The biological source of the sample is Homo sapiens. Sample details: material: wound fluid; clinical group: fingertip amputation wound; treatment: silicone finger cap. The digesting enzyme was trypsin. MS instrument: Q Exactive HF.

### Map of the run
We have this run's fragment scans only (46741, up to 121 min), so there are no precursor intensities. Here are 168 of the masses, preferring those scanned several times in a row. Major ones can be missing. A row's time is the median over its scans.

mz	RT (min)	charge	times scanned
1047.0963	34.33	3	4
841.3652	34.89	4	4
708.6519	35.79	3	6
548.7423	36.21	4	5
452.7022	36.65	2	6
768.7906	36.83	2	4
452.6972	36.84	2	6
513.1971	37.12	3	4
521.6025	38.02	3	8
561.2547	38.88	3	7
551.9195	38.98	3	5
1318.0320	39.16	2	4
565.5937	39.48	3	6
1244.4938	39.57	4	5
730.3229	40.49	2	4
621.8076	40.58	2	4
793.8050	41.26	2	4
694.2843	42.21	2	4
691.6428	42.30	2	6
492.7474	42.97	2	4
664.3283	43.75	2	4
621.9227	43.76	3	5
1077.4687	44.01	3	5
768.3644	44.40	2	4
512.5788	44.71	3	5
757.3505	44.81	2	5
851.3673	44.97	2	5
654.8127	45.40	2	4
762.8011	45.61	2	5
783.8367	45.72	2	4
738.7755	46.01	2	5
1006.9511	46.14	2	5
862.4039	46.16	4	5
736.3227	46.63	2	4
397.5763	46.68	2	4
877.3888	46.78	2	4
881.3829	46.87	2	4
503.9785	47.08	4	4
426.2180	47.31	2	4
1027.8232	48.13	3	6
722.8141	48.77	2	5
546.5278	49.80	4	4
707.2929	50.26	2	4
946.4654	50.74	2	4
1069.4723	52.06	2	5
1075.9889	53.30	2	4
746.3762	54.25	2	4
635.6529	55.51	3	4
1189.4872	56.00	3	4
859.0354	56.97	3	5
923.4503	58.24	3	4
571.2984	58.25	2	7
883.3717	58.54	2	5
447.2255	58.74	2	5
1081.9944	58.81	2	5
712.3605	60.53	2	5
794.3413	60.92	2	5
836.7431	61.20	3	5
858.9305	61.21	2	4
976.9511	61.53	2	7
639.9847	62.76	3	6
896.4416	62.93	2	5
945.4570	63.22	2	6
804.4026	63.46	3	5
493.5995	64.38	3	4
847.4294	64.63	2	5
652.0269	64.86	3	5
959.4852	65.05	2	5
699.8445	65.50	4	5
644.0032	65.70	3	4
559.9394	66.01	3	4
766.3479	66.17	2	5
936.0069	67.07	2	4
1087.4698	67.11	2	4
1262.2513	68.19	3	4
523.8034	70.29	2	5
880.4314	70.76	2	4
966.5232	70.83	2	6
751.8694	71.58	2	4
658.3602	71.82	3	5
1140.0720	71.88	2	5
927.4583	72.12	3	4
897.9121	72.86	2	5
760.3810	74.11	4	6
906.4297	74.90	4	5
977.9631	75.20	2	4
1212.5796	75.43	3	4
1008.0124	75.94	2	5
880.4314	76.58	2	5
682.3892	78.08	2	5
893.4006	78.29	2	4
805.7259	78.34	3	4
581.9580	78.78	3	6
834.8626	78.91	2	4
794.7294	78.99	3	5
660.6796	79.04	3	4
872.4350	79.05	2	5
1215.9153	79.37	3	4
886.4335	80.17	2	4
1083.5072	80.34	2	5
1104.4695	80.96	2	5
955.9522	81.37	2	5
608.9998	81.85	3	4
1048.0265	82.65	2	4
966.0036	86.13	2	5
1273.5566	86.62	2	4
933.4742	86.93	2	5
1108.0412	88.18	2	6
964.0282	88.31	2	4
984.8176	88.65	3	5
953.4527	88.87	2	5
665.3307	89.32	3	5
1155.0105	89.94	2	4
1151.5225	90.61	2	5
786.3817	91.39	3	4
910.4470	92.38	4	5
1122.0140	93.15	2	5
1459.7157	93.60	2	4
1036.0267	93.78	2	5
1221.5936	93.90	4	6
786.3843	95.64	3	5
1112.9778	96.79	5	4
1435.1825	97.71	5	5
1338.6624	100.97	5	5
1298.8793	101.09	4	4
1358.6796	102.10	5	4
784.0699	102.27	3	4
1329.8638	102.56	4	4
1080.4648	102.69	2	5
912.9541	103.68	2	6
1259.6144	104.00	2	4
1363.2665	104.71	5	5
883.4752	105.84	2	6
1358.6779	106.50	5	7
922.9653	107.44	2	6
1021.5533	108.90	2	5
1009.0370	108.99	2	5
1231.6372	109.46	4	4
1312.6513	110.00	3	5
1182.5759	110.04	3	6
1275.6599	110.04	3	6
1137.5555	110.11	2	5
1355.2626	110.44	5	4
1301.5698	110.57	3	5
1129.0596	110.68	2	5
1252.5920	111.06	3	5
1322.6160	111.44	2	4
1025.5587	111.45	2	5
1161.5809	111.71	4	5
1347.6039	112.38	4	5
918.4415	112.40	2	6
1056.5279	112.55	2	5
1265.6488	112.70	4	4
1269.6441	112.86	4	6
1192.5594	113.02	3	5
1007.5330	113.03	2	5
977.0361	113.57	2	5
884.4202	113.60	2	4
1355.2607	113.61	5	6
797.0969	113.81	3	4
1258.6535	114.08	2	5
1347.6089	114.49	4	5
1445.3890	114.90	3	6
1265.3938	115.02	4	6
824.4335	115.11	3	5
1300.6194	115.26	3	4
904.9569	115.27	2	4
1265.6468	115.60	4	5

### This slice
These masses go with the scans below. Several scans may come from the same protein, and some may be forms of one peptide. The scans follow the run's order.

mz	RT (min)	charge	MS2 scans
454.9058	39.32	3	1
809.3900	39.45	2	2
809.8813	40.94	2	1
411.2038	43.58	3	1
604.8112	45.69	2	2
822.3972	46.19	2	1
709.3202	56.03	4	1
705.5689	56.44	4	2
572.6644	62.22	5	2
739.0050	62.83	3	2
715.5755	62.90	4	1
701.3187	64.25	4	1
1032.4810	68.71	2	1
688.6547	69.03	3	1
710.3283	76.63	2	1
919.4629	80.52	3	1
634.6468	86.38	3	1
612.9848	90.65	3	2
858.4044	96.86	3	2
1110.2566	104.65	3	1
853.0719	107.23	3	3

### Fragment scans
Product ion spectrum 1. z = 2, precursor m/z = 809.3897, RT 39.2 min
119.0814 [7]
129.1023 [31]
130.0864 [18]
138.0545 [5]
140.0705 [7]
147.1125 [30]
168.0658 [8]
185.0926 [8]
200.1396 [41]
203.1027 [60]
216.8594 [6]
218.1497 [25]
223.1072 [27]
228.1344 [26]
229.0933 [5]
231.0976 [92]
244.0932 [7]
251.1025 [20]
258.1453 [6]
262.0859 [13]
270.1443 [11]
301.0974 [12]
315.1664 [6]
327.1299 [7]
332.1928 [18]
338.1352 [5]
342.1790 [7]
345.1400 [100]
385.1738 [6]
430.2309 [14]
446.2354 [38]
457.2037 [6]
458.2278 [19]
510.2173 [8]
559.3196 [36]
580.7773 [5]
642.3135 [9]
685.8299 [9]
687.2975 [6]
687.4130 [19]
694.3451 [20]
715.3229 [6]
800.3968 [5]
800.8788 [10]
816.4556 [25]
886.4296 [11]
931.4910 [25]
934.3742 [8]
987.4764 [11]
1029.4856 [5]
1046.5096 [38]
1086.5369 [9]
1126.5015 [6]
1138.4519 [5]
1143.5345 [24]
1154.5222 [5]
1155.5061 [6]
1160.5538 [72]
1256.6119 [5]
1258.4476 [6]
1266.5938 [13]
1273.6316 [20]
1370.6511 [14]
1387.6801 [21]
Fragment assignments: {"129.1023": "y1-H2O", "130.0864": "y1-NH3", "147.1125": "y1", "200.1396": "y2-H2O", "203.1027": "a2", "218.1497": "y2", "228.1344": "int(NL)", "229.0933": "int(NN)", "231.0976": "b2", "244.0932": "int(EN)", "258.1453": "int(EK)", "315.1664": "y3-NH3", "327.1299": "b3-H2O", "332.1928": "y3", "342.1790": "int(NLN)", "345.1400": "b3", "430.2309": "a4", "446.2354": "y4", "457.2037": "int(NLND)", "458.2278": "b4", "559.3196": "y5", "580.7773": "y10 2+", "685.8299": "y12-NH3 2+", "687.2975": "b6", "687.4130": "y6", "694.3451": "y12 2+", "800.8788": "prec-NH3 2+", "816.4556": "y7", "931.4910": "y8", "1029.4856": "y9-NH3", "1046.5096": "y9", "1143.5345": "y10-NH3", "1154.5222": "b10-H2O", "1155.5061": "b10-NH3", "1160.5538": "y10", "1256.6119": "y11-NH3", "1273.6316": "y11", "1370.6511": "y12-NH3", "1387.6801": "y12"}
First choice: TENLNDDEKLNNAK - 99%
Protein: Plastin-2 (LCP1, P13796)

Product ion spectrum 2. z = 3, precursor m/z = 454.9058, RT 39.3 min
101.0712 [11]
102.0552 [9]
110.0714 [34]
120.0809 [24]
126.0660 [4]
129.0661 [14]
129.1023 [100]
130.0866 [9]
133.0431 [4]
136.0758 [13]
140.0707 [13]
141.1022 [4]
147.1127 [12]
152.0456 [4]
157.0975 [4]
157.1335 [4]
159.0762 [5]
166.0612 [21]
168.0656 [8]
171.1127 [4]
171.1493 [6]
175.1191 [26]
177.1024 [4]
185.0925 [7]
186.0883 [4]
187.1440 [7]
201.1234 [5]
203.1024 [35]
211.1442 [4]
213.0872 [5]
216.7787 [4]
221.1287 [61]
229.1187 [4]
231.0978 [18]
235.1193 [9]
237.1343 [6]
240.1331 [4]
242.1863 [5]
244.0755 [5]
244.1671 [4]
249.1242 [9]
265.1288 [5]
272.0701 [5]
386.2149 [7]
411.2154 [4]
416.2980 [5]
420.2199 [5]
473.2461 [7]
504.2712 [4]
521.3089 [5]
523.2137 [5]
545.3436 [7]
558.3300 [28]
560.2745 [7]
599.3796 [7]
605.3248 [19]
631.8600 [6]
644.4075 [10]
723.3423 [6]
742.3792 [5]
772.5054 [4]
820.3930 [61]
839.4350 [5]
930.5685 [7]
Fragment assignments: {"102.0552": "imm(E)", "136.0758": "imm(Y)", "175.1191": "y1", "203.1024": "a2", "213.0872": "b2-H2O", "231.0978": "b2", "386.2149": "y4", "473.2461": "y5", "560.2745": "y6", "723.3423": "y7", "820.3930": "y8"}
First choice: TEALKPYSSGGPR - 99%
Protein: Glucose-6-phosphate isomerase (GPI, P06744)

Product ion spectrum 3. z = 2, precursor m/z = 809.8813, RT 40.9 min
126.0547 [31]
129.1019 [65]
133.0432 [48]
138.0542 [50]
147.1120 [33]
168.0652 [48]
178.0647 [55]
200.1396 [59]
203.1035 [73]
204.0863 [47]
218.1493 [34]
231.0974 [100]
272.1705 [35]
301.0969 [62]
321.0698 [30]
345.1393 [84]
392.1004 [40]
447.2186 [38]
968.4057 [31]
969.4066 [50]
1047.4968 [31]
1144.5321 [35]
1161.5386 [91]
Against scan 1, the neutral mass is about 0.98 Da heavier. Recurring here: scan 1's b2, b3, y1 and y2. Moved by the same mass: that scan's y4 to 447.2186, y9 to 1047.4968, y10 to 1161.5386.
Fragment assignments: {"129.1019": "y1-H2O", "147.1120": "y1", "200.1396": "y2-H2O", "203.1035": "a2", "218.1493": "y2", "231.0974": "b2", "345.1393": "b3", "447.2186": "y4", "1047.4968": "y9", "1161.5386": "y10"}
First choice: TENLNDDEKLNN(+0.98)AK - 80%; TENLNDDEKLN(+0.98)NAK - 20%
The fragments leave the site open.
Protein: Plastin-2 (LCP1, P13796)

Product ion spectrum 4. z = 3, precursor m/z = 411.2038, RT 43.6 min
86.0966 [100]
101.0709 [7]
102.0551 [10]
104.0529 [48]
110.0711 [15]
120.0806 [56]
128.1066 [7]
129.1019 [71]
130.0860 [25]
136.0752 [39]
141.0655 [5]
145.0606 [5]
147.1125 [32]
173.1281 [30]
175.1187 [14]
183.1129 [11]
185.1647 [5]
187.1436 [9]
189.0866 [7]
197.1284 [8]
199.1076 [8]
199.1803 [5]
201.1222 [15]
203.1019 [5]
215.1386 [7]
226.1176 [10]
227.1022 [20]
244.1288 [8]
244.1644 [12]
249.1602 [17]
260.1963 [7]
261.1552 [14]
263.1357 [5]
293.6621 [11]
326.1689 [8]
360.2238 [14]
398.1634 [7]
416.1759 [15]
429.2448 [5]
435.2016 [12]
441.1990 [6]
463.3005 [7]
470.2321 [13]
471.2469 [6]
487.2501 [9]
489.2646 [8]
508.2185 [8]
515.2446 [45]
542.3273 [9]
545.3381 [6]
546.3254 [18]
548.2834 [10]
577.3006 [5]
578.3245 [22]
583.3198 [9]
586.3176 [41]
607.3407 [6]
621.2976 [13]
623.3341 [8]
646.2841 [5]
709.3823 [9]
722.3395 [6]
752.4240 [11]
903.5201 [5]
Fragment assignments: {"102.0551": "imm(E)", "104.0529": "imm(M)", "129.1019": "y1-H2O", "130.0860": "y1-NH3", "145.0606": "a2", "147.1125": "y1", "244.1288": "y2-NH3", "261.1552": "y2", "293.6621": "y5 2+", "326.1689": "int(PEV)", "360.2238": "y3", "398.1634": "b4-H2O", "416.1759": "b4", "487.2501": "a5", "489.2646": "y4", "515.2446": "b5", "586.3176": "y5", "646.2841": "b6"}
First choice: DGKDVMPEVNK - 99%
Protein: Glucose-6-phosphate isomerase (GPI, P06744)

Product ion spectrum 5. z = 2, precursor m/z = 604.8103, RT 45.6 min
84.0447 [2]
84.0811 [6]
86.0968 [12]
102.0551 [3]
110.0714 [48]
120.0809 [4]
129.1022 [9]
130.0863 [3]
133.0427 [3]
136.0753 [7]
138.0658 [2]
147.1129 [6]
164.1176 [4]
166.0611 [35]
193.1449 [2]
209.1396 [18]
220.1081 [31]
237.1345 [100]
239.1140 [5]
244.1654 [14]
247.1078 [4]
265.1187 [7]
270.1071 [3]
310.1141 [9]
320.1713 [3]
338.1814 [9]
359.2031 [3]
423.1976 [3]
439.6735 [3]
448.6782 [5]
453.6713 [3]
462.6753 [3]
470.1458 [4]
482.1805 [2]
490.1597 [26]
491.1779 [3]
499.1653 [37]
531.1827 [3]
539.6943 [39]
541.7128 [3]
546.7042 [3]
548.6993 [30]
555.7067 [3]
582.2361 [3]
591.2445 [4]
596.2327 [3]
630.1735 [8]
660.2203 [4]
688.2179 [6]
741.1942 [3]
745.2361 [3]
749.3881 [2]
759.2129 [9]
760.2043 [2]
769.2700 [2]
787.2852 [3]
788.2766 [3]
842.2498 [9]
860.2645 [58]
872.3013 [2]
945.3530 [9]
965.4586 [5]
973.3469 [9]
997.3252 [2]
Fragment assignments: none
First choice: unidentified

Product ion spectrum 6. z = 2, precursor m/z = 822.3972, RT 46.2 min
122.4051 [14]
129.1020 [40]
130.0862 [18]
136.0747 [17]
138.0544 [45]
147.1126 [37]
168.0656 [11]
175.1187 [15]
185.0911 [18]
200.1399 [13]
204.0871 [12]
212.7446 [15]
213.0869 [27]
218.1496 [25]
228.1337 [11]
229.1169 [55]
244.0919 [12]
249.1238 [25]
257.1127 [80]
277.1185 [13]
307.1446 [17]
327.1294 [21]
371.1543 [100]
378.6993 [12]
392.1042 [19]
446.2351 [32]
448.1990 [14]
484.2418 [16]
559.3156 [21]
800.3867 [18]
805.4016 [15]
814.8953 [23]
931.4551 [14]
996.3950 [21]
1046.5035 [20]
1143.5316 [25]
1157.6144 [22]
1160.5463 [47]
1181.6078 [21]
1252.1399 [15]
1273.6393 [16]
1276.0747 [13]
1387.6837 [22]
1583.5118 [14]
Compared with scan 1, the neutral mass is about 26.02 Da heavier. The peaks in common include scan 1's y1, y2, y4, y5, y9, y10, y11 and y12. Shifted by that mass: that scan's b2 to 257.1127, b3 to 371.1543, b4 to 484.2418.
Fragment assignments: {"129.1020": "y1-H2O", "130.0862": "y1-NH3", "147.1126": "y1", "200.1399": "y2-H2O", "218.1496": "y2", "228.1337": "int(NL)", "229.1169": "a2", "244.0919": "int(EN)", "257.1127": "b2", "371.1543": "b3", "446.2351": "y4", "484.2418": "b4", "559.3156": "y5", "1046.5035": "y9", "1143.5316": "y10-NH3", "1160.5463": "y10", "1273.6393": "y11", "1387.6837": "y12"}
First choice: (+26.02)-TENLNDDEKLNNAK - 85%
Protein: Plastin-2 (LCP1, P13796)

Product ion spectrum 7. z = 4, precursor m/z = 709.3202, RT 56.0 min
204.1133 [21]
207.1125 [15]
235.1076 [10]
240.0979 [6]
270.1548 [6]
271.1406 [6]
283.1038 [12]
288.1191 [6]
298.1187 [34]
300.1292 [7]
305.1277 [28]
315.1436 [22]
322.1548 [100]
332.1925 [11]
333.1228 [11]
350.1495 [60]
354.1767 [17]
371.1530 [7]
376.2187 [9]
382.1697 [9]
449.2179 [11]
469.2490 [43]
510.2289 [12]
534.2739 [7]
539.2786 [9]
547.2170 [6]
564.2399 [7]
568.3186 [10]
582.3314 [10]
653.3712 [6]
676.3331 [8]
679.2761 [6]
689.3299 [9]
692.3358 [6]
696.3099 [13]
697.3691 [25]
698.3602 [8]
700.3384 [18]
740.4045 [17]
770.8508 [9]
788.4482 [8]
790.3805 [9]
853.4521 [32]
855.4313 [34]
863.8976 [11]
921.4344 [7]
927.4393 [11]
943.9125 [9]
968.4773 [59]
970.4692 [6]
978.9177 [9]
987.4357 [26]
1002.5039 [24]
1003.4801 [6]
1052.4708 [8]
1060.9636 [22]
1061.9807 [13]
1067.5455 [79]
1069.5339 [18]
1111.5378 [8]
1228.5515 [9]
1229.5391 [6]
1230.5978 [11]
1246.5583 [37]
Fragment assignments: {"298.1187": "b2-NH3", "315.1436": "b2", "376.2187": "y3", "539.2786": "y4", "676.3331": "y5", "689.3299": "y11 2+", "696.3099": "b6-H2O", "770.8508": "y12 2+", "790.3805": "y6", "863.8976": "y14 2+", "927.4393": "y7", "943.9125": "y15 2+", "978.9177": "y16-NH3 2+", "987.4357": "y16 2+", "1060.9636": "y17 2+"}
First choice: WQEGNVFSC(+57.02)SVM(+31.99)HEALHNHYTQK - 90%
Protein: Immunoglobulin heavy constant gamma 4 (IGHG4, P01861)

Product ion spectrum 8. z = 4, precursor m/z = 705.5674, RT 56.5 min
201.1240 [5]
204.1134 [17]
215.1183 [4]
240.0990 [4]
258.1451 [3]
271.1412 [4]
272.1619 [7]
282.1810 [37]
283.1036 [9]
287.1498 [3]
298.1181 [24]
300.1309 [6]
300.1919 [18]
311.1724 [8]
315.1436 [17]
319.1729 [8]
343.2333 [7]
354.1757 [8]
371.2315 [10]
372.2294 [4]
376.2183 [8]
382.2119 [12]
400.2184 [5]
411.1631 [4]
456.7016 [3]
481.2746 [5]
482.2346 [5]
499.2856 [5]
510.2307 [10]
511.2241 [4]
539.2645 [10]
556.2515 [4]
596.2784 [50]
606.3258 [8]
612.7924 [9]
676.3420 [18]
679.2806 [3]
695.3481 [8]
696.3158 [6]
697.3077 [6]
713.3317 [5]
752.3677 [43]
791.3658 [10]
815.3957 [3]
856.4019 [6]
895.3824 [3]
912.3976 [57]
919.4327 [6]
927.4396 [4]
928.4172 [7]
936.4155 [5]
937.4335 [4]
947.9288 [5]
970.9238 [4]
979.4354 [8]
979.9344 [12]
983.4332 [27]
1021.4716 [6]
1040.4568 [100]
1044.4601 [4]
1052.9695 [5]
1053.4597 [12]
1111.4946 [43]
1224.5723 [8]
Compared with scan 7, the neutral mass is about 15.01 Da lighter. Recurring here: scan 7's b2, y3 and y5. Moved by the same mass, divided by the ion's charge: scan 7's y14 2+ to 856.4019, y15 2+ to 936.4155, y16 2+ to 979.9344, y17 2+ to 1053.4597.
Fragment assignments: {"258.1451": "y2-NH3", "271.1412": "int(GNV)", "287.1498": "a2", "298.1181": "b2-NH3", "315.1436": "b2", "376.2183": "y3", "612.7924": "y10-NH3 2+", "676.3420": "y5", "696.3158": "b6-H2O", "791.3658": "y6", "856.4019": "y14 2+", "928.4172": "y7", "936.4155": "y15 2+", "947.9288": "y16-CH4SO 2+", "970.9238": "y16-H2O 2+", "979.9344": "y16 2+", "1044.4601": "y17-H2O 2+", "1053.4597": "y17 2+", "1224.5723": "y10-NH3"}
First choice: WQEGNVFSC(+57.02)SVM(+15.99)HEALHN(+0.98)HYTQK - 80%; WQEGNVFSC(+57.02)SVM(+15.99)HEALHNHYTQK picked at isotope +1 - 5%
A deamidated peptide is hard to tell from a heavier isotope of the unmodified one.
Protein: Immunoglobulin heavy constant gamma 4 (IGHG4, P01861)

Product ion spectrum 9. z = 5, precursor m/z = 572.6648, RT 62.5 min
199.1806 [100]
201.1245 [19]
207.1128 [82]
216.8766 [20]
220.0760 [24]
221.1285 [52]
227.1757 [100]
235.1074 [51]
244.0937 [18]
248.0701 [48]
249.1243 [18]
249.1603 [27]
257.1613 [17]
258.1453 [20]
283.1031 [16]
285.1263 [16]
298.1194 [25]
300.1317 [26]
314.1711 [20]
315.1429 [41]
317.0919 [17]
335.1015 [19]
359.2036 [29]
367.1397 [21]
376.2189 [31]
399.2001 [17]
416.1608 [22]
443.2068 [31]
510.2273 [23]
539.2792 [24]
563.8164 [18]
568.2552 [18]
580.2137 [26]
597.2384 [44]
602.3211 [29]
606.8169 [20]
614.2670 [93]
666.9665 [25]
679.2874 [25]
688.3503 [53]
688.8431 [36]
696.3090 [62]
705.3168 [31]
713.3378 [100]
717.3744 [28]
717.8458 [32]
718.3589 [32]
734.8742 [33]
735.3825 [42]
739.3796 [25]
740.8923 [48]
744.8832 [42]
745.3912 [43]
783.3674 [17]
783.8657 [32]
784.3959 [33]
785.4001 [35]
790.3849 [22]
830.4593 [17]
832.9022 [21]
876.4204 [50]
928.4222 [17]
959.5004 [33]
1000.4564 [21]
Fragment assignments: {"257.1613": "y2-H2O", "258.1453": "y2-NH3", "298.1194": "b2-NH3", "315.1429": "b2", "376.2189": "y3", "539.2792": "y4", "597.2384": "b5-H2O", "666.9665": "y16 3+", "696.3090": "b6-H2O", "717.8458": "y11 2+", "783.3674": "y12 2+", "790.3849": "y6", "832.9022": "y13 2+", "876.4204": "y14 2+"}
First choice: WQEGNVFSC(+57.02)SVMHEALH(+57.02)NHYTQK - 20%; WQEGNVFSC(+57.02)SVMH(+57.02)EALHNHYTQK - 15%
The fragments leave the site open.
Protein: Immunoglobulin heavy constant gamma 4 (IGHG4, P01861), if the peptide is right

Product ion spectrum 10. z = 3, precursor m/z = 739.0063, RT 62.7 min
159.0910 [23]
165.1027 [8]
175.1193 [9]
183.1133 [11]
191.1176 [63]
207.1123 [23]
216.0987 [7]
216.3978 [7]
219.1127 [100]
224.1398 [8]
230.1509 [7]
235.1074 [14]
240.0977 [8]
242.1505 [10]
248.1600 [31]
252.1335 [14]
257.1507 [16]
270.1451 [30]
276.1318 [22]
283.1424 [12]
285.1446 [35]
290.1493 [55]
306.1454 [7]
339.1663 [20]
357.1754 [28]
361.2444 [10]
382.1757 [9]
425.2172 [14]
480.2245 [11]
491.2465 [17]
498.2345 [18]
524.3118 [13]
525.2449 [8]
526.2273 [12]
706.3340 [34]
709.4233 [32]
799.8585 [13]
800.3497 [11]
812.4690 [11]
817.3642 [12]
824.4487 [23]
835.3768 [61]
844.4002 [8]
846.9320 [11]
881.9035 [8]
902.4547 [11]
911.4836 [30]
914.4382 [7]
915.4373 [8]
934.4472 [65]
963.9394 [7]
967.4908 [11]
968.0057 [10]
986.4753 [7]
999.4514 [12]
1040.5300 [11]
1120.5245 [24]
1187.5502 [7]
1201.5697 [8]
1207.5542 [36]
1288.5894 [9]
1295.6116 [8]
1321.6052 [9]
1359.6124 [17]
Fragment assignments: {"191.1176": "a2", "219.1127": "b2", "230.1509": "y2-H2O", "248.1600": "y2", "290.1493": "b3", "306.1454": "int(AAY)", "361.2444": "y3", "382.1757": "int(AYF)", "524.3118": "y4", "709.4233": "y6", "799.8585": "y14-NH3 2+", "824.4487": "y7", "881.9035": "y15 2+", "911.4836": "y8", "1040.5300": "y9", "1187.5502": "y10", "1295.6116": "y12-CH4SO", "1359.6124": "y12"}
First choice: FAAYFQQGDM(+15.99)ESN(+0.98)GKYITK - 99%
Protein: Glucose-6-phosphate isomerase (GPI, P06744)

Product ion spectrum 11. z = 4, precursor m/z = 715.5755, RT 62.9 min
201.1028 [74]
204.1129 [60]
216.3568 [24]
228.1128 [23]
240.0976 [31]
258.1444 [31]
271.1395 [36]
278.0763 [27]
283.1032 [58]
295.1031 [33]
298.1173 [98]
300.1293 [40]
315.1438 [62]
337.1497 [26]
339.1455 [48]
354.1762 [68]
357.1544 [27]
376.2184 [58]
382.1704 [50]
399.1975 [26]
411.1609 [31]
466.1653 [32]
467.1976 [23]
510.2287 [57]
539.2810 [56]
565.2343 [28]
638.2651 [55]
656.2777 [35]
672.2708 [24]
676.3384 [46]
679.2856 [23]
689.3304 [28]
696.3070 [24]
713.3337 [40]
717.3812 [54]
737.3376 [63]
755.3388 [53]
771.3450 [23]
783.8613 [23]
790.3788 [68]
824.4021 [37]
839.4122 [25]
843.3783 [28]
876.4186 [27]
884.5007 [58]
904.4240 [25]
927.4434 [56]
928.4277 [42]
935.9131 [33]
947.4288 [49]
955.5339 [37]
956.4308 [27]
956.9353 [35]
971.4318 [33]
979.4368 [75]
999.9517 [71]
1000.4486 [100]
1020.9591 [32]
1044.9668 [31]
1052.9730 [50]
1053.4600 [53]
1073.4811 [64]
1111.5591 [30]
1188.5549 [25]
Fragment assignments: {"258.1444": "y2-NH3", "271.1395": "int(GNV)", "298.1173": "b2-NH3", "315.1438": "b2", "376.2184": "y3", "539.2810": "y4", "676.3384": "y5", "689.3304": "y11 2+", "696.3070": "b6-H2O", "790.3788": "y6", "843.3783": "b7-H2O", "876.4186": "y14 2+", "927.4434": "y7", "947.4288": "y15-H2O 2+", "956.4308": "y15 2+", "956.9353": "y15 2+ 13C", "999.9517": "y16 2+", "1000.4486": "y16 2+ 13C", "1073.4811": "y17 2+", "1111.5591": "y9"}
First choice: WQEGNVFSC(+57.02)SVM(+57.02)HEALHNHYTQK - 45%; WQEGNVFSC(+57.02)SVMH(+57.02)EALHNHYTQK - 15%
The fragments leave the site open.
Protein: Immunoglobulin heavy constant gamma 4 (IGHG4, P01861), if the peptide is right

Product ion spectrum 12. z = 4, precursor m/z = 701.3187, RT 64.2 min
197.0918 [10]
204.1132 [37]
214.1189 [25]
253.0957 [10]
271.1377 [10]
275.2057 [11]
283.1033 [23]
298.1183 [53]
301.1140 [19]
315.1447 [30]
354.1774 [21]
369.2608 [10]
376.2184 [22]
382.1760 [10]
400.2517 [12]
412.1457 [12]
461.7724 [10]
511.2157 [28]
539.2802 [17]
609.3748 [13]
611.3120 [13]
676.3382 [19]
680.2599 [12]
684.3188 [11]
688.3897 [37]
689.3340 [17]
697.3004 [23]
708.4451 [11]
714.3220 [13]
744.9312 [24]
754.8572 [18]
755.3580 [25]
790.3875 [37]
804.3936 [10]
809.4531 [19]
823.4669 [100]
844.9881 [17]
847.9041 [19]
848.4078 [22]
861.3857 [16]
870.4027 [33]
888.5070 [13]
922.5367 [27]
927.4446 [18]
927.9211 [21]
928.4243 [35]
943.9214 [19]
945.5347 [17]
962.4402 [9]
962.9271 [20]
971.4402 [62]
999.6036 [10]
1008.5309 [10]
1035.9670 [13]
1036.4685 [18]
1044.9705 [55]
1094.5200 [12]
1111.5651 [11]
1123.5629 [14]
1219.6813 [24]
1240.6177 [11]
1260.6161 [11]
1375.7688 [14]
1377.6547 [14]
Against scan 7, this peptide measures about 32.01 Da lighter. Shared peaks include scan 7's b2, y3, y4, y5, y6, y7 and y11 2+. Moved by the same mass, divided by the ion's charge: that scan's y12 2+ to 754.8572, y14 2+ to 847.9041, y15 2+ to 927.9211, y16 2+ to 971.4402, y17 2+ to 1044.9705.
Fragment assignments: {"214.1189": "int(NV)", "271.1377": "int(GNV)", "283.1033": "int(EGN-H2O)", "298.1183": "b2-NH3", "301.1140": "int(EGN)", "315.1447": "b2", "376.2184": "y3", "539.2802": "y4", "676.3382": "y5", "689.3340": "y11 2+", "697.3004": "b6-NH3", "714.3220": "b6", "754.8572": "y12 2+", "755.3580": "y12 2+ 13C", "790.3875": "y6", "804.3936": "y13 2+", "847.9041": "y14 2+", "848.4078": "y14 2+ 13C", "861.3857": "b7", "927.4446": "y7", "927.9211": "y15 2+", "928.4243": "y15 2+ 13C", "962.4402": "y16-H2O 2+", "962.9271": "y16-NH3 2+", "971.4402": "y16 2+", "1035.9670": "y17-H2O 2+", "1036.4685": "y17-NH3 2+", "1044.9705": "y17 2+", "1094.5200": "y18 2+", "1111.5651": "y9", "1240.6177": "y10", "1377.6547": "y11"}
First choice: WQEGNVFSC(+57.02)SVMHEALHNHYTQK - 99%
Protein: Immunoglobulin heavy constant gamma 4 (IGHG4, P01861)

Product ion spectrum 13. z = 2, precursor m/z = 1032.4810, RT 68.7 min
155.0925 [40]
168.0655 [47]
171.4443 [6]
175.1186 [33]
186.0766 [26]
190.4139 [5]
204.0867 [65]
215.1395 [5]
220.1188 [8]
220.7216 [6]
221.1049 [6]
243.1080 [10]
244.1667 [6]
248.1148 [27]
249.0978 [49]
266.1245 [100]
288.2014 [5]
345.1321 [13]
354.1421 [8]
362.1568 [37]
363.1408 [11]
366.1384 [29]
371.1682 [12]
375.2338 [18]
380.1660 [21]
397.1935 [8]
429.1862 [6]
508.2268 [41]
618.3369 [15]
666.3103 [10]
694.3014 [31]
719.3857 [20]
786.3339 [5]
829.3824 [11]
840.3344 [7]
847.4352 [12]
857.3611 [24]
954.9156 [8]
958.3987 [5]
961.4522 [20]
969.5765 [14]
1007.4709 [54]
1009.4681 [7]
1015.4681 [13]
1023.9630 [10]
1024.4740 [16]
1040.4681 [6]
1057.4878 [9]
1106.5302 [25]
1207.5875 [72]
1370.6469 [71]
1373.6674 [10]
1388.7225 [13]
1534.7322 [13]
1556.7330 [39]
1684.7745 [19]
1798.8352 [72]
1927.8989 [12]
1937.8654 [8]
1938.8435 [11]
Fragment assignments: {"175.1186": "y1", "243.1080": "int(QN)", "248.1148": "b2-H2O", "249.0978": "b2-NH3", "266.1245": "b2", "288.2014": "y2", "362.1568": "b3-H2O", "363.1408": "b3-NH3", "371.1682": "int(QNQ)", "375.2338": "y3", "380.1660": "b3", "429.1862": "int(NQW)", "508.2268": "b4", "618.3369": "y5", "666.3103": "a5", "694.3014": "b5", "719.3857": "y6", "840.3344": "b6-NH3", "847.4352": "y7", "857.3611": "b6", "958.3987": "b7", "1007.4709": "y8", "1023.9630": "prec-NH3 2+", "1040.4681": "b8-NH3", "1057.4878": "b8", "1106.5302": "y9", "1207.5875": "y10", "1370.6469": "y11", "1556.7330": "y12", "1684.7745": "y13", "1798.8352": "y14"}
First choice: HQNQWYTVC(+57.02)QTGWSLR - 99%
Protein: CD5 antigen-like (CD5L, O43866)

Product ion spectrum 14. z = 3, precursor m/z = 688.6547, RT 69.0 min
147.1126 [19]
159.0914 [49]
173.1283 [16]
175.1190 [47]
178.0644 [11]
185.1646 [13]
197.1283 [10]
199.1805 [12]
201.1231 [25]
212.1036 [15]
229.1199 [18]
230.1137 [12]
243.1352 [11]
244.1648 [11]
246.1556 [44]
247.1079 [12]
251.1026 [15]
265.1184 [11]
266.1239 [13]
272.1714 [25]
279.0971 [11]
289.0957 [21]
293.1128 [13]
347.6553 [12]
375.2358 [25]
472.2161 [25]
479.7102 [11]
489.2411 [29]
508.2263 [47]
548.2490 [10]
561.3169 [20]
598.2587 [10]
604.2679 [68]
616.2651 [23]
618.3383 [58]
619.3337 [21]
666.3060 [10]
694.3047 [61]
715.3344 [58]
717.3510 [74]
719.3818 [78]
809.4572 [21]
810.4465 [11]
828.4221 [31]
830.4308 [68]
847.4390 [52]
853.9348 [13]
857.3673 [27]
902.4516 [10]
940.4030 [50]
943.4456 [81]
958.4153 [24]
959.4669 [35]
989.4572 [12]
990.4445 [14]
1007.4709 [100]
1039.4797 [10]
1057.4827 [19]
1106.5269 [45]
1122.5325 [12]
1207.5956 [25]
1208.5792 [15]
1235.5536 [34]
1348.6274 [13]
The same neutral mass as scan 13, in a different charge state and at about the same time. The peaks in common include that scan's y1, y3, y5, y6, y7, y8, y9 and y10.
Fragment assignments: {"159.0914": "imm(W)", "173.1283": "int(TV-CO)", "175.1190": "y1", "201.1231": "int(TV)", "212.1036": "int(QT-H2O)", "230.1137": "int(QT)", "247.1079": "int(YT-H2O)", "265.1184": "int(YT)", "266.1239": "b2", "289.0957": "int(C(+57.02)Q)", "347.6553": "b5 2+", "375.2358": "y3", "479.7102": "b7 2+", "508.2263": "b4", "561.3169": "y4", "618.3383": "y5", "666.3060": "a5", "694.3047": "b5", "719.3818": "y6", "847.4390": "y7", "857.3673": "b6", "940.4030": "b7-H2O", "958.4153": "b7", "989.4572": "y8-H2O", "990.4445": "y8-NH3", "1007.4709": "y8", "1039.4797": "b8-H2O", "1057.4827": "b8", "1106.5269": "y9", "1207.5956": "y10"}
First choice: HQNQWYTVC(+57.02)QTGWSLR - 99%
Protein: CD5 antigen-like (CD5L, O43866)
Probable second peptide in the scan: RAEDGSVIDYELIDQDAR/3 at m/z 689.00, with y2 246.1556, b4 472.2161, y4 489.2411, y5 604.2679, b6 616.2651, b7 715.3344, y6 717.3510, b8 828.4221, y7 830.4308, b9 943.4456, b11 1235.5536, b12 1348.6274

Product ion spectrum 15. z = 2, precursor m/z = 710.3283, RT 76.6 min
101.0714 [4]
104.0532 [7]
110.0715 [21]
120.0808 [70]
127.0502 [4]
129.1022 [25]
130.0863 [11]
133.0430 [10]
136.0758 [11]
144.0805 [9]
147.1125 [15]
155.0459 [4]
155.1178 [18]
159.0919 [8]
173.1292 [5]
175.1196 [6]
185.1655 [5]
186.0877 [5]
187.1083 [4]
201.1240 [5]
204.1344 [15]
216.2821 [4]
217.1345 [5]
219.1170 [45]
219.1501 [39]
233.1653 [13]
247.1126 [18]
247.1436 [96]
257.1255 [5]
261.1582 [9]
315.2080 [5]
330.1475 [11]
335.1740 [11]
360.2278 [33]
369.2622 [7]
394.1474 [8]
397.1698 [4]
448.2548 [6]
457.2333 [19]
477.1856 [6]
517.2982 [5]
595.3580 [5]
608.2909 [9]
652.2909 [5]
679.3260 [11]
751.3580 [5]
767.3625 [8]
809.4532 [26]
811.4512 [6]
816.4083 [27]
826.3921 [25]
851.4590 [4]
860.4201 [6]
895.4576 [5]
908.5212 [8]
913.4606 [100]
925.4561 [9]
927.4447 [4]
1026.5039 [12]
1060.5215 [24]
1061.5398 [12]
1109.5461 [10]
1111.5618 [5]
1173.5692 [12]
Fragment assignments: {"104.0532": "imm(M)", "120.0808": "imm(F)", "129.1022": "y1-H2O", "130.0863": "y1-NH3", "133.0430": "imm(C(cam))", "147.1125": "y1", "187.1083": "y2-NH3", "204.1344": "y2", "219.1170": "a2", "247.1126": "b2", "330.1475": "b3-CH4SO", "335.1740": "y3", "394.1474": "b3", "448.2548": "y4", "477.1856": "b4-H2O", "608.2909": "y5", "679.3260": "y6", "826.3921": "y7", "925.4561": "y8", "1026.5039": "y9", "1109.5461": "y10-CH4SO", "1173.5692": "y10"}
First choice: M(+15.99)VM(+15.99)TVFAC(+57.02)LMGK - 99%
Protein: Plastin-2 (LCP1, P13796) (or a close relative)

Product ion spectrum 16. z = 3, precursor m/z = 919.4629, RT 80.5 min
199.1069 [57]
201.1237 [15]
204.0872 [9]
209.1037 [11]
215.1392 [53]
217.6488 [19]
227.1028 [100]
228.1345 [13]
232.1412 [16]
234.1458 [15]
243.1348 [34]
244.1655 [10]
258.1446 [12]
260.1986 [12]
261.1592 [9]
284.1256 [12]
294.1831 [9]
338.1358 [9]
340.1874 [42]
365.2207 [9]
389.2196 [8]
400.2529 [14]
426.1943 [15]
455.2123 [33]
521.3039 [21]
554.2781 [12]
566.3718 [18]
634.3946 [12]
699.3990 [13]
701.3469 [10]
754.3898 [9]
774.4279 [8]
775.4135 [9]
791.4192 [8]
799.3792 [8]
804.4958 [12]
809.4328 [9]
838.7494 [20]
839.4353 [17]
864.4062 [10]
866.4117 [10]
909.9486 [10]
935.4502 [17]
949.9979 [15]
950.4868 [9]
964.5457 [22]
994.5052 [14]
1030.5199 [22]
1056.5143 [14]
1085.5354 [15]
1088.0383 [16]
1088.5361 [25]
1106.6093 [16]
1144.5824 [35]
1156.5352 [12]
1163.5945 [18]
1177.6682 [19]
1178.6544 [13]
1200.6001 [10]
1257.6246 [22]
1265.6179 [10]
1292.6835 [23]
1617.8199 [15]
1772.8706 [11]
Fragment assignments: {"215.1392": "a2", "243.1348": "b2", "260.1986": "y2", "261.1592": "y4 2+", "340.1874": "b3", "455.2123": "int(PELD)", "521.3039": "y4", "634.3946": "y5", "804.4958": "y7", "838.7494": "y24 3+", "949.9979": "y18-NH3 2+", "1030.5199": "y20 2+", "1088.0383": "y21 2+", "1088.5361": "y21 2+ 13C", "1106.6093": "y10", "1144.5824": "y22 2+", "1177.6682": "y11", "1200.6001": "y23-NH3 2+", "1257.6246": "y24 2+", "1292.6835": "y12", "1617.8199": "y15"}
First choice: IEPELDGSAQVTSHDASTNGLINFIK - 99%
Protein: Glucose-6-phosphate isomerase (GPI, P06744)

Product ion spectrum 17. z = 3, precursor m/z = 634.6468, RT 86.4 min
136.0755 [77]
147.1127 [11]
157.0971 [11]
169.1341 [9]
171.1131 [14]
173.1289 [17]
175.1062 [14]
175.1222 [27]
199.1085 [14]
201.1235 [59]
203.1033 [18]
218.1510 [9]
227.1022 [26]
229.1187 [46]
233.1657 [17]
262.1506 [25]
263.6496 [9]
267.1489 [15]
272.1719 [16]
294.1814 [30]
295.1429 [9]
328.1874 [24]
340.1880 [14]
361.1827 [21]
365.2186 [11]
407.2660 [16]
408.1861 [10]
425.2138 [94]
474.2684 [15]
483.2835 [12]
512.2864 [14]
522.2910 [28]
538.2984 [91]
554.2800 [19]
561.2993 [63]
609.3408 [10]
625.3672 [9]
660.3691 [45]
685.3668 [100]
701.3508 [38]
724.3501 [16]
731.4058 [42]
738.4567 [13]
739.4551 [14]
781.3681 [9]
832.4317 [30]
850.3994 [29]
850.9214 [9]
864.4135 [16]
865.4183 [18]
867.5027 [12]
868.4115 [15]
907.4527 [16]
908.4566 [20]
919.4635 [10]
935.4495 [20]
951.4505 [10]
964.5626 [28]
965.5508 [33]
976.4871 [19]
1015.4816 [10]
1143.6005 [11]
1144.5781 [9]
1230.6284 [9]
Fragment assignments: {"136.0755": "imm(Y)", "175.1062": "a2", "203.1033": "b2", "262.1506": "y2", "294.1814": "int(PPV)", "328.1874": "int(VLD)", "407.2660": "int(PPVL)", "408.1861": "y3-NH3", "425.2138": "y3", "522.2910": "int(PPVLD)", "538.2984": "y4", "685.3668": "y5", "832.4317": "y6", "919.4635": "y7", "976.4871": "y8"}
First choice: TTPPVLDSDGSFFLYSR - 99%
Protein: Immunoglobulin heavy constant gamma 4 (IGHG4, P01861)

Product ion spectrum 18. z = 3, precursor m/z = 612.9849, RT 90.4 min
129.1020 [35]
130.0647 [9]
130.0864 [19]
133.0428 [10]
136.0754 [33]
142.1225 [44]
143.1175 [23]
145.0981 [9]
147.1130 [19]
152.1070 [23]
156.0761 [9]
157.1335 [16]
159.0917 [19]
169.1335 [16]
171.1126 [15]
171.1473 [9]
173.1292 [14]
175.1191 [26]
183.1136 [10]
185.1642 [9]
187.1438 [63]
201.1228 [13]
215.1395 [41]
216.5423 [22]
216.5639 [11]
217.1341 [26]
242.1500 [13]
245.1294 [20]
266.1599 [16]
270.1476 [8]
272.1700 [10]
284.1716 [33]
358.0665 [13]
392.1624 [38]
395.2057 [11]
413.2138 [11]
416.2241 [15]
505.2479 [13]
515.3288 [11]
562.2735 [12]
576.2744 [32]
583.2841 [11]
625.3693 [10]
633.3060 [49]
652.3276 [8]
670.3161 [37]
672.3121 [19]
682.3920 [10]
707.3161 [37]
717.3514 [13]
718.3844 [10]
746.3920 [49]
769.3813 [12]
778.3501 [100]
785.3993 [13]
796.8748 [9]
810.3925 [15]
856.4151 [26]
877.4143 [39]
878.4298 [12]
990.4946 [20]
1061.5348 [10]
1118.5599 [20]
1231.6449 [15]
Fragment assignments: {"129.1020": "y1-H2O", "130.0864": "y1-NH3", "136.0754": "imm(Y)", "147.1130": "y1", "187.1438": "a2", "215.1395": "b2", "242.1500": "int(LGA)", "266.1599": "y2-H2O", "284.1716": "y2", "392.1624": "int(PFM(+15.99))", "395.2057": "y3-H2O", "413.2138": "y3", "505.2479": "int(PFM(+15.99)L)", "576.2744": "y4", "633.3060": "int(PFM(+15.99)LGA)", "707.3161": "y5", "778.3501": "y6", "877.4143": "y7", "990.4946": "y8", "1061.5348": "y9", "1118.5599": "y10", "1231.6449": "y11"}
First choice: LTPFM(+15.99)LGALVAMYEHK - 99%
Protein: Glucose-6-phosphate isomerase (GPI, P06744)

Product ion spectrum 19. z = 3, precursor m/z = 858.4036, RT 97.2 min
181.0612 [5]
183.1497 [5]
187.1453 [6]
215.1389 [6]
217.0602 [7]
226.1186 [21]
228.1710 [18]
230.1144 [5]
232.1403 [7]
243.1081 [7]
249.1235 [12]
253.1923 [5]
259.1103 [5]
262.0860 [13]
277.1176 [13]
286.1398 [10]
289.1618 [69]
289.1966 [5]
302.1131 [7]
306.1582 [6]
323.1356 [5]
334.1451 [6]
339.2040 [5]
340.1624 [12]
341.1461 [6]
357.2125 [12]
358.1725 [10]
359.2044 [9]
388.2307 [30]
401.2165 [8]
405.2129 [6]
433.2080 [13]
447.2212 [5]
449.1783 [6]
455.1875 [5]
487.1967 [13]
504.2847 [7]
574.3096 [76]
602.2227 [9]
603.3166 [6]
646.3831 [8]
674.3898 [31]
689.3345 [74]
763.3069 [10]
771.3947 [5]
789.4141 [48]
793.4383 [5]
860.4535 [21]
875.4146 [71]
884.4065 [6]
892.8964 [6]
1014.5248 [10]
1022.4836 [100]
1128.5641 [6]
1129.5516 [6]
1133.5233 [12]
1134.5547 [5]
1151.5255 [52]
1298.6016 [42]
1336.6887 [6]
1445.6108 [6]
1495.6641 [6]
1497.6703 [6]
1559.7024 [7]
Fragment assignments: {"226.1186": "int(PQ)", "228.1710": "b2", "232.1403": "y2", "243.1081": "int(QN)", "249.1235": "int(EF-CO)", "262.0860": "int(NM(+15.99))", "277.1176": "int(EF)", "286.1398": "int(GID)", "289.1618": "y3", "302.1131": "int(WD)", "339.2040": "b3-H2O", "340.1624": "int(PQN)", "341.1461": "int(DPQ)", "357.2125": "b3", "388.2307": "y4", "405.2129": "int(KEF)", "433.2080": "int(FGID)", "447.2212": "int(EFGI)", "449.1783": "int(FWD)", "455.1875": "int(DPQN)", "487.1967": "int(PQNM(+15.99))", "504.2847": "b4", "574.3096": "y5", "674.3898": "b6", "689.3345": "y6", "763.3069": "int(PQNM(+15.99)FE)", "789.4141": "b7", "875.4146": "y7", "892.8964": "y14 2+", "1014.5248": "b9", "1022.4836": "y8", "1128.5641": "b10", "1133.5233": "y9-H2O", "1151.5255": "y9", "1298.6016": "y10"}
First choice: VKEFGIDPQNM(+15.99)FEFWDWVGGR - 99%
Protein: Glucose-6-phosphate isomerase (GPI, P06744)

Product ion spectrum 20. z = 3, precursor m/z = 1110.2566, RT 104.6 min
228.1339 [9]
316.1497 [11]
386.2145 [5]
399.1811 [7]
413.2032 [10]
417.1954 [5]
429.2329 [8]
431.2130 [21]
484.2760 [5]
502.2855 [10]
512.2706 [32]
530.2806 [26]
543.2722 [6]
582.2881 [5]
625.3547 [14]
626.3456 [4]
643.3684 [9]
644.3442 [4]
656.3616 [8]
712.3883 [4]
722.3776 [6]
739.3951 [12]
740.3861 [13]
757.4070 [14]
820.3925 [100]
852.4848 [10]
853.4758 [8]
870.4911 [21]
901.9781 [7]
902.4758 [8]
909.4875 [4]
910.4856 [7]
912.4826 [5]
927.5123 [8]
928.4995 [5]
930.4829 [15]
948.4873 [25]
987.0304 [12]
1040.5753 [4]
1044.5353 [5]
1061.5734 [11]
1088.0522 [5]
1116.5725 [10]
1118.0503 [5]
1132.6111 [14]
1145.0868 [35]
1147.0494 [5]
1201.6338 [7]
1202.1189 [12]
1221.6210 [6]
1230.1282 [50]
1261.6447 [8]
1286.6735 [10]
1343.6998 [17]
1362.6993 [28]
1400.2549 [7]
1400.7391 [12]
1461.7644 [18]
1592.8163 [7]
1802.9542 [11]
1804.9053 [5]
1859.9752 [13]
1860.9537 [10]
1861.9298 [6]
Fragment assignments: {"228.1339": "int(IN)", "316.1497": "int(TDV)", "386.2145": "y4", "413.2032": "b4-H2O", "429.2329": "int(ITDV)", "431.2130": "b4", "502.2855": "a5", "512.2706": "b5-H2O", "530.2806": "b5", "625.3547": "b6-H2O", "643.3684": "b6", "722.3776": "y14-H2O 2+", "739.3951": "b7-H2O", "740.3861": "b7-NH3", "757.4070": "b7", "820.3925": "y8", "852.4848": "b8-H2O", "853.4758": "b8-NH3", "870.4911": "b8", "901.9781": "y17 2+", "902.4758": "y17 2+ 13C", "910.4856": "b9-NH3", "927.5123": "b9", "930.4829": "y18 2+", "948.4873": "y9", "987.0304": "y19 2+", "1044.5353": "y20 2+", "1061.5734": "y10", "1088.0522": "y21 2+", "1116.5725": "y22 2+", "1132.6111": "y11", "1145.0868": "y23 2+", "1201.6338": "y24 2+", "1221.6210": "y25-NH3 2+", "1230.1282": "y25 2+", "1261.6447": "y12", "1286.6735": "y26 2+", "1343.6998": "y27 2+", "1362.6993": "y13", "1400.2549": "y28 2+", "1461.7644": "y14", "1592.8163": "y15", "1802.9542": "y17", "1859.9752": "y18"}
First choice: TITDVINIGIGGSDLGPLMVTEALKPYSSGGPR - 99%
Protein: Glucose-6-phosphate isomerase (GPI, P06744)

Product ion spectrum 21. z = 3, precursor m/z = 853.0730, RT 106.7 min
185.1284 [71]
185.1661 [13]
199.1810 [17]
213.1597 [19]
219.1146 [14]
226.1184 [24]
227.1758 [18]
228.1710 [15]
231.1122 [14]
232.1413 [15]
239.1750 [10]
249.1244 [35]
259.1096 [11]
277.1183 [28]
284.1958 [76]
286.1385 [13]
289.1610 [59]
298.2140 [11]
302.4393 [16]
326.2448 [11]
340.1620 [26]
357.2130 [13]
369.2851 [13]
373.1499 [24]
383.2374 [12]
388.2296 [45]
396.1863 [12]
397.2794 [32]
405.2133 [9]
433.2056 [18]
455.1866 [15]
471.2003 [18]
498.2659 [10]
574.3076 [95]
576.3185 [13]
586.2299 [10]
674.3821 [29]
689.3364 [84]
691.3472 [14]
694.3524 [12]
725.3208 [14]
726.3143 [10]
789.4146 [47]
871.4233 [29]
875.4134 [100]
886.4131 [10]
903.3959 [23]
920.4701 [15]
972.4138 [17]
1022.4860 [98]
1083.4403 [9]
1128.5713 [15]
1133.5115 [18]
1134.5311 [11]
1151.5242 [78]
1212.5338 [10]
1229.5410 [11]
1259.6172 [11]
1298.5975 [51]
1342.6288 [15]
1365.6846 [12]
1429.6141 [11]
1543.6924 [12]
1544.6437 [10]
Relative to scan 19, the neutral mass is about 15.99 Da lighter. Shared peaks include that scan's y3, y4, y5, y6, y7, y8, y9 and y10.
Fragment assignments: {"226.1184": "int(PQ)", "228.1710": "b2", "232.1413": "y2", "249.1244": "int(EF-CO)", "259.1096": "int(EF-H2O)", "277.1183": "int(EF)", "286.1385": "int(GID)", "289.1610": "y3", "340.1620": "int(PQN)", "357.2130": "b3", "388.2296": "y4", "405.2133": "int(KEF)", "433.2056": "int(FGID)", "455.1866": "int(DPQN)", "471.2003": "int(PQNM)", "574.3076": "y5", "674.3821": "b6", "689.3364": "y6", "789.4146": "b7", "875.4134": "y7", "1022.4860": "y8", "1128.5713": "b10", "1133.5115": "y9-H2O", "1151.5242": "y9", "1259.6172": "b11", "1298.5975": "y10", "1429.6141": "y11", "1543.6924": "y12"}
First choice: VKEFGIDPQNMFEFWDWVGGR - 99%
Protein: Glucose-6-phosphate isomerase (GPI, P06744)

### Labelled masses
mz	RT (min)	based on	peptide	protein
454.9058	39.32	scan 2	TEALKPYSSGGPR	GPI
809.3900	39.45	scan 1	TENLNDDEKLNNAK	LCP1
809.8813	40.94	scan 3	TENLNDDEKLNN(+0.98)AK (site uncertain)	LCP1
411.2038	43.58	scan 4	DGKDVMPEVNK	GPI
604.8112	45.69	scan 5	no label	-
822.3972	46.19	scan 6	(+26.02)-TENLNDDEKLNNAK	LCP1
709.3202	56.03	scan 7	WQEGNVFSC(+57.02)SVM(+31.99)HEALHNHYTQK	IGHG4
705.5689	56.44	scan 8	WQEGNVFSC(+57.02)SVM(+15.99)HEALHN(+0.98)HYTQK (uncertain)	IGHG4
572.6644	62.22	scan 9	WQEGNVFSC(+57.02)SVMHEALH(+57.02)NHYTQK (only a guess)	IGHG4, if the peptide is right
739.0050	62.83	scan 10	FAAYFQQGDM(+15.99)ESN(+0.98)GKYITK	GPI
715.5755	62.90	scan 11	WQEGNVFSC(+57.02)SVM(+57.02)HEALHNHYTQK (only a guess)	IGHG4, if the peptide is right
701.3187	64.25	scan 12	WQEGNVFSC(+57.02)SVMHEALHNHYTQK	IGHG4
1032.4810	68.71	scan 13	HQNQWYTVC(+57.02)QTGWSLR	CD5L
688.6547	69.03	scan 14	HQNQWYTVC(+57.02)QTGWSLR	CD5L
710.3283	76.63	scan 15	M(+15.99)VM(+15.99)TVFAC(+57.02)LMGK	LCP1 (or a close relative)
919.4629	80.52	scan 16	IEPELDGSAQVTSHDASTNGLINFIK	GPI
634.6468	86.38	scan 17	TTPPVLDSDGSFFLYSR	IGHG4
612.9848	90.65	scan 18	LTPFM(+15.99)LGALVAMYEHK	GPI
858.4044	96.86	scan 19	VKEFGIDPQNM(+15.99)FEFWDWVGGR	GPI
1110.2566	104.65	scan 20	TITDVINIGIGGSDLGPLMVTEALKPYSSGGPR	GPI
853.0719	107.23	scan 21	VKEFGIDPQNMFEFWDWVGGR	GPI

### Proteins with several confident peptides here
- Scans 1, 3, 6 and 15: 2 peptides of Plastin-2 (LCP1, P13796). These scans cover residues 571-584 and 611-622 of its 627 residues. 1 of the peptides could also come from a close relative.
- Scans 2, 4, 10, 16, 18, 19, 20 and 21: 7 peptides of Glucose-6-phosphate isomerase (GPI, P06744). These scans cover residues 114-124, 148-180, 253-273, 348-366, 482-497 and 525-550 of its 558 residues.
- Scans 7, 8, 12 and 17: 2 peptides of Immunoglobulin heavy constant gamma 4 (IGHG4, P01861). These scans cover residues 273-289 and 297-319 of its 396 residues. Scans 9 and 11 may belong here too.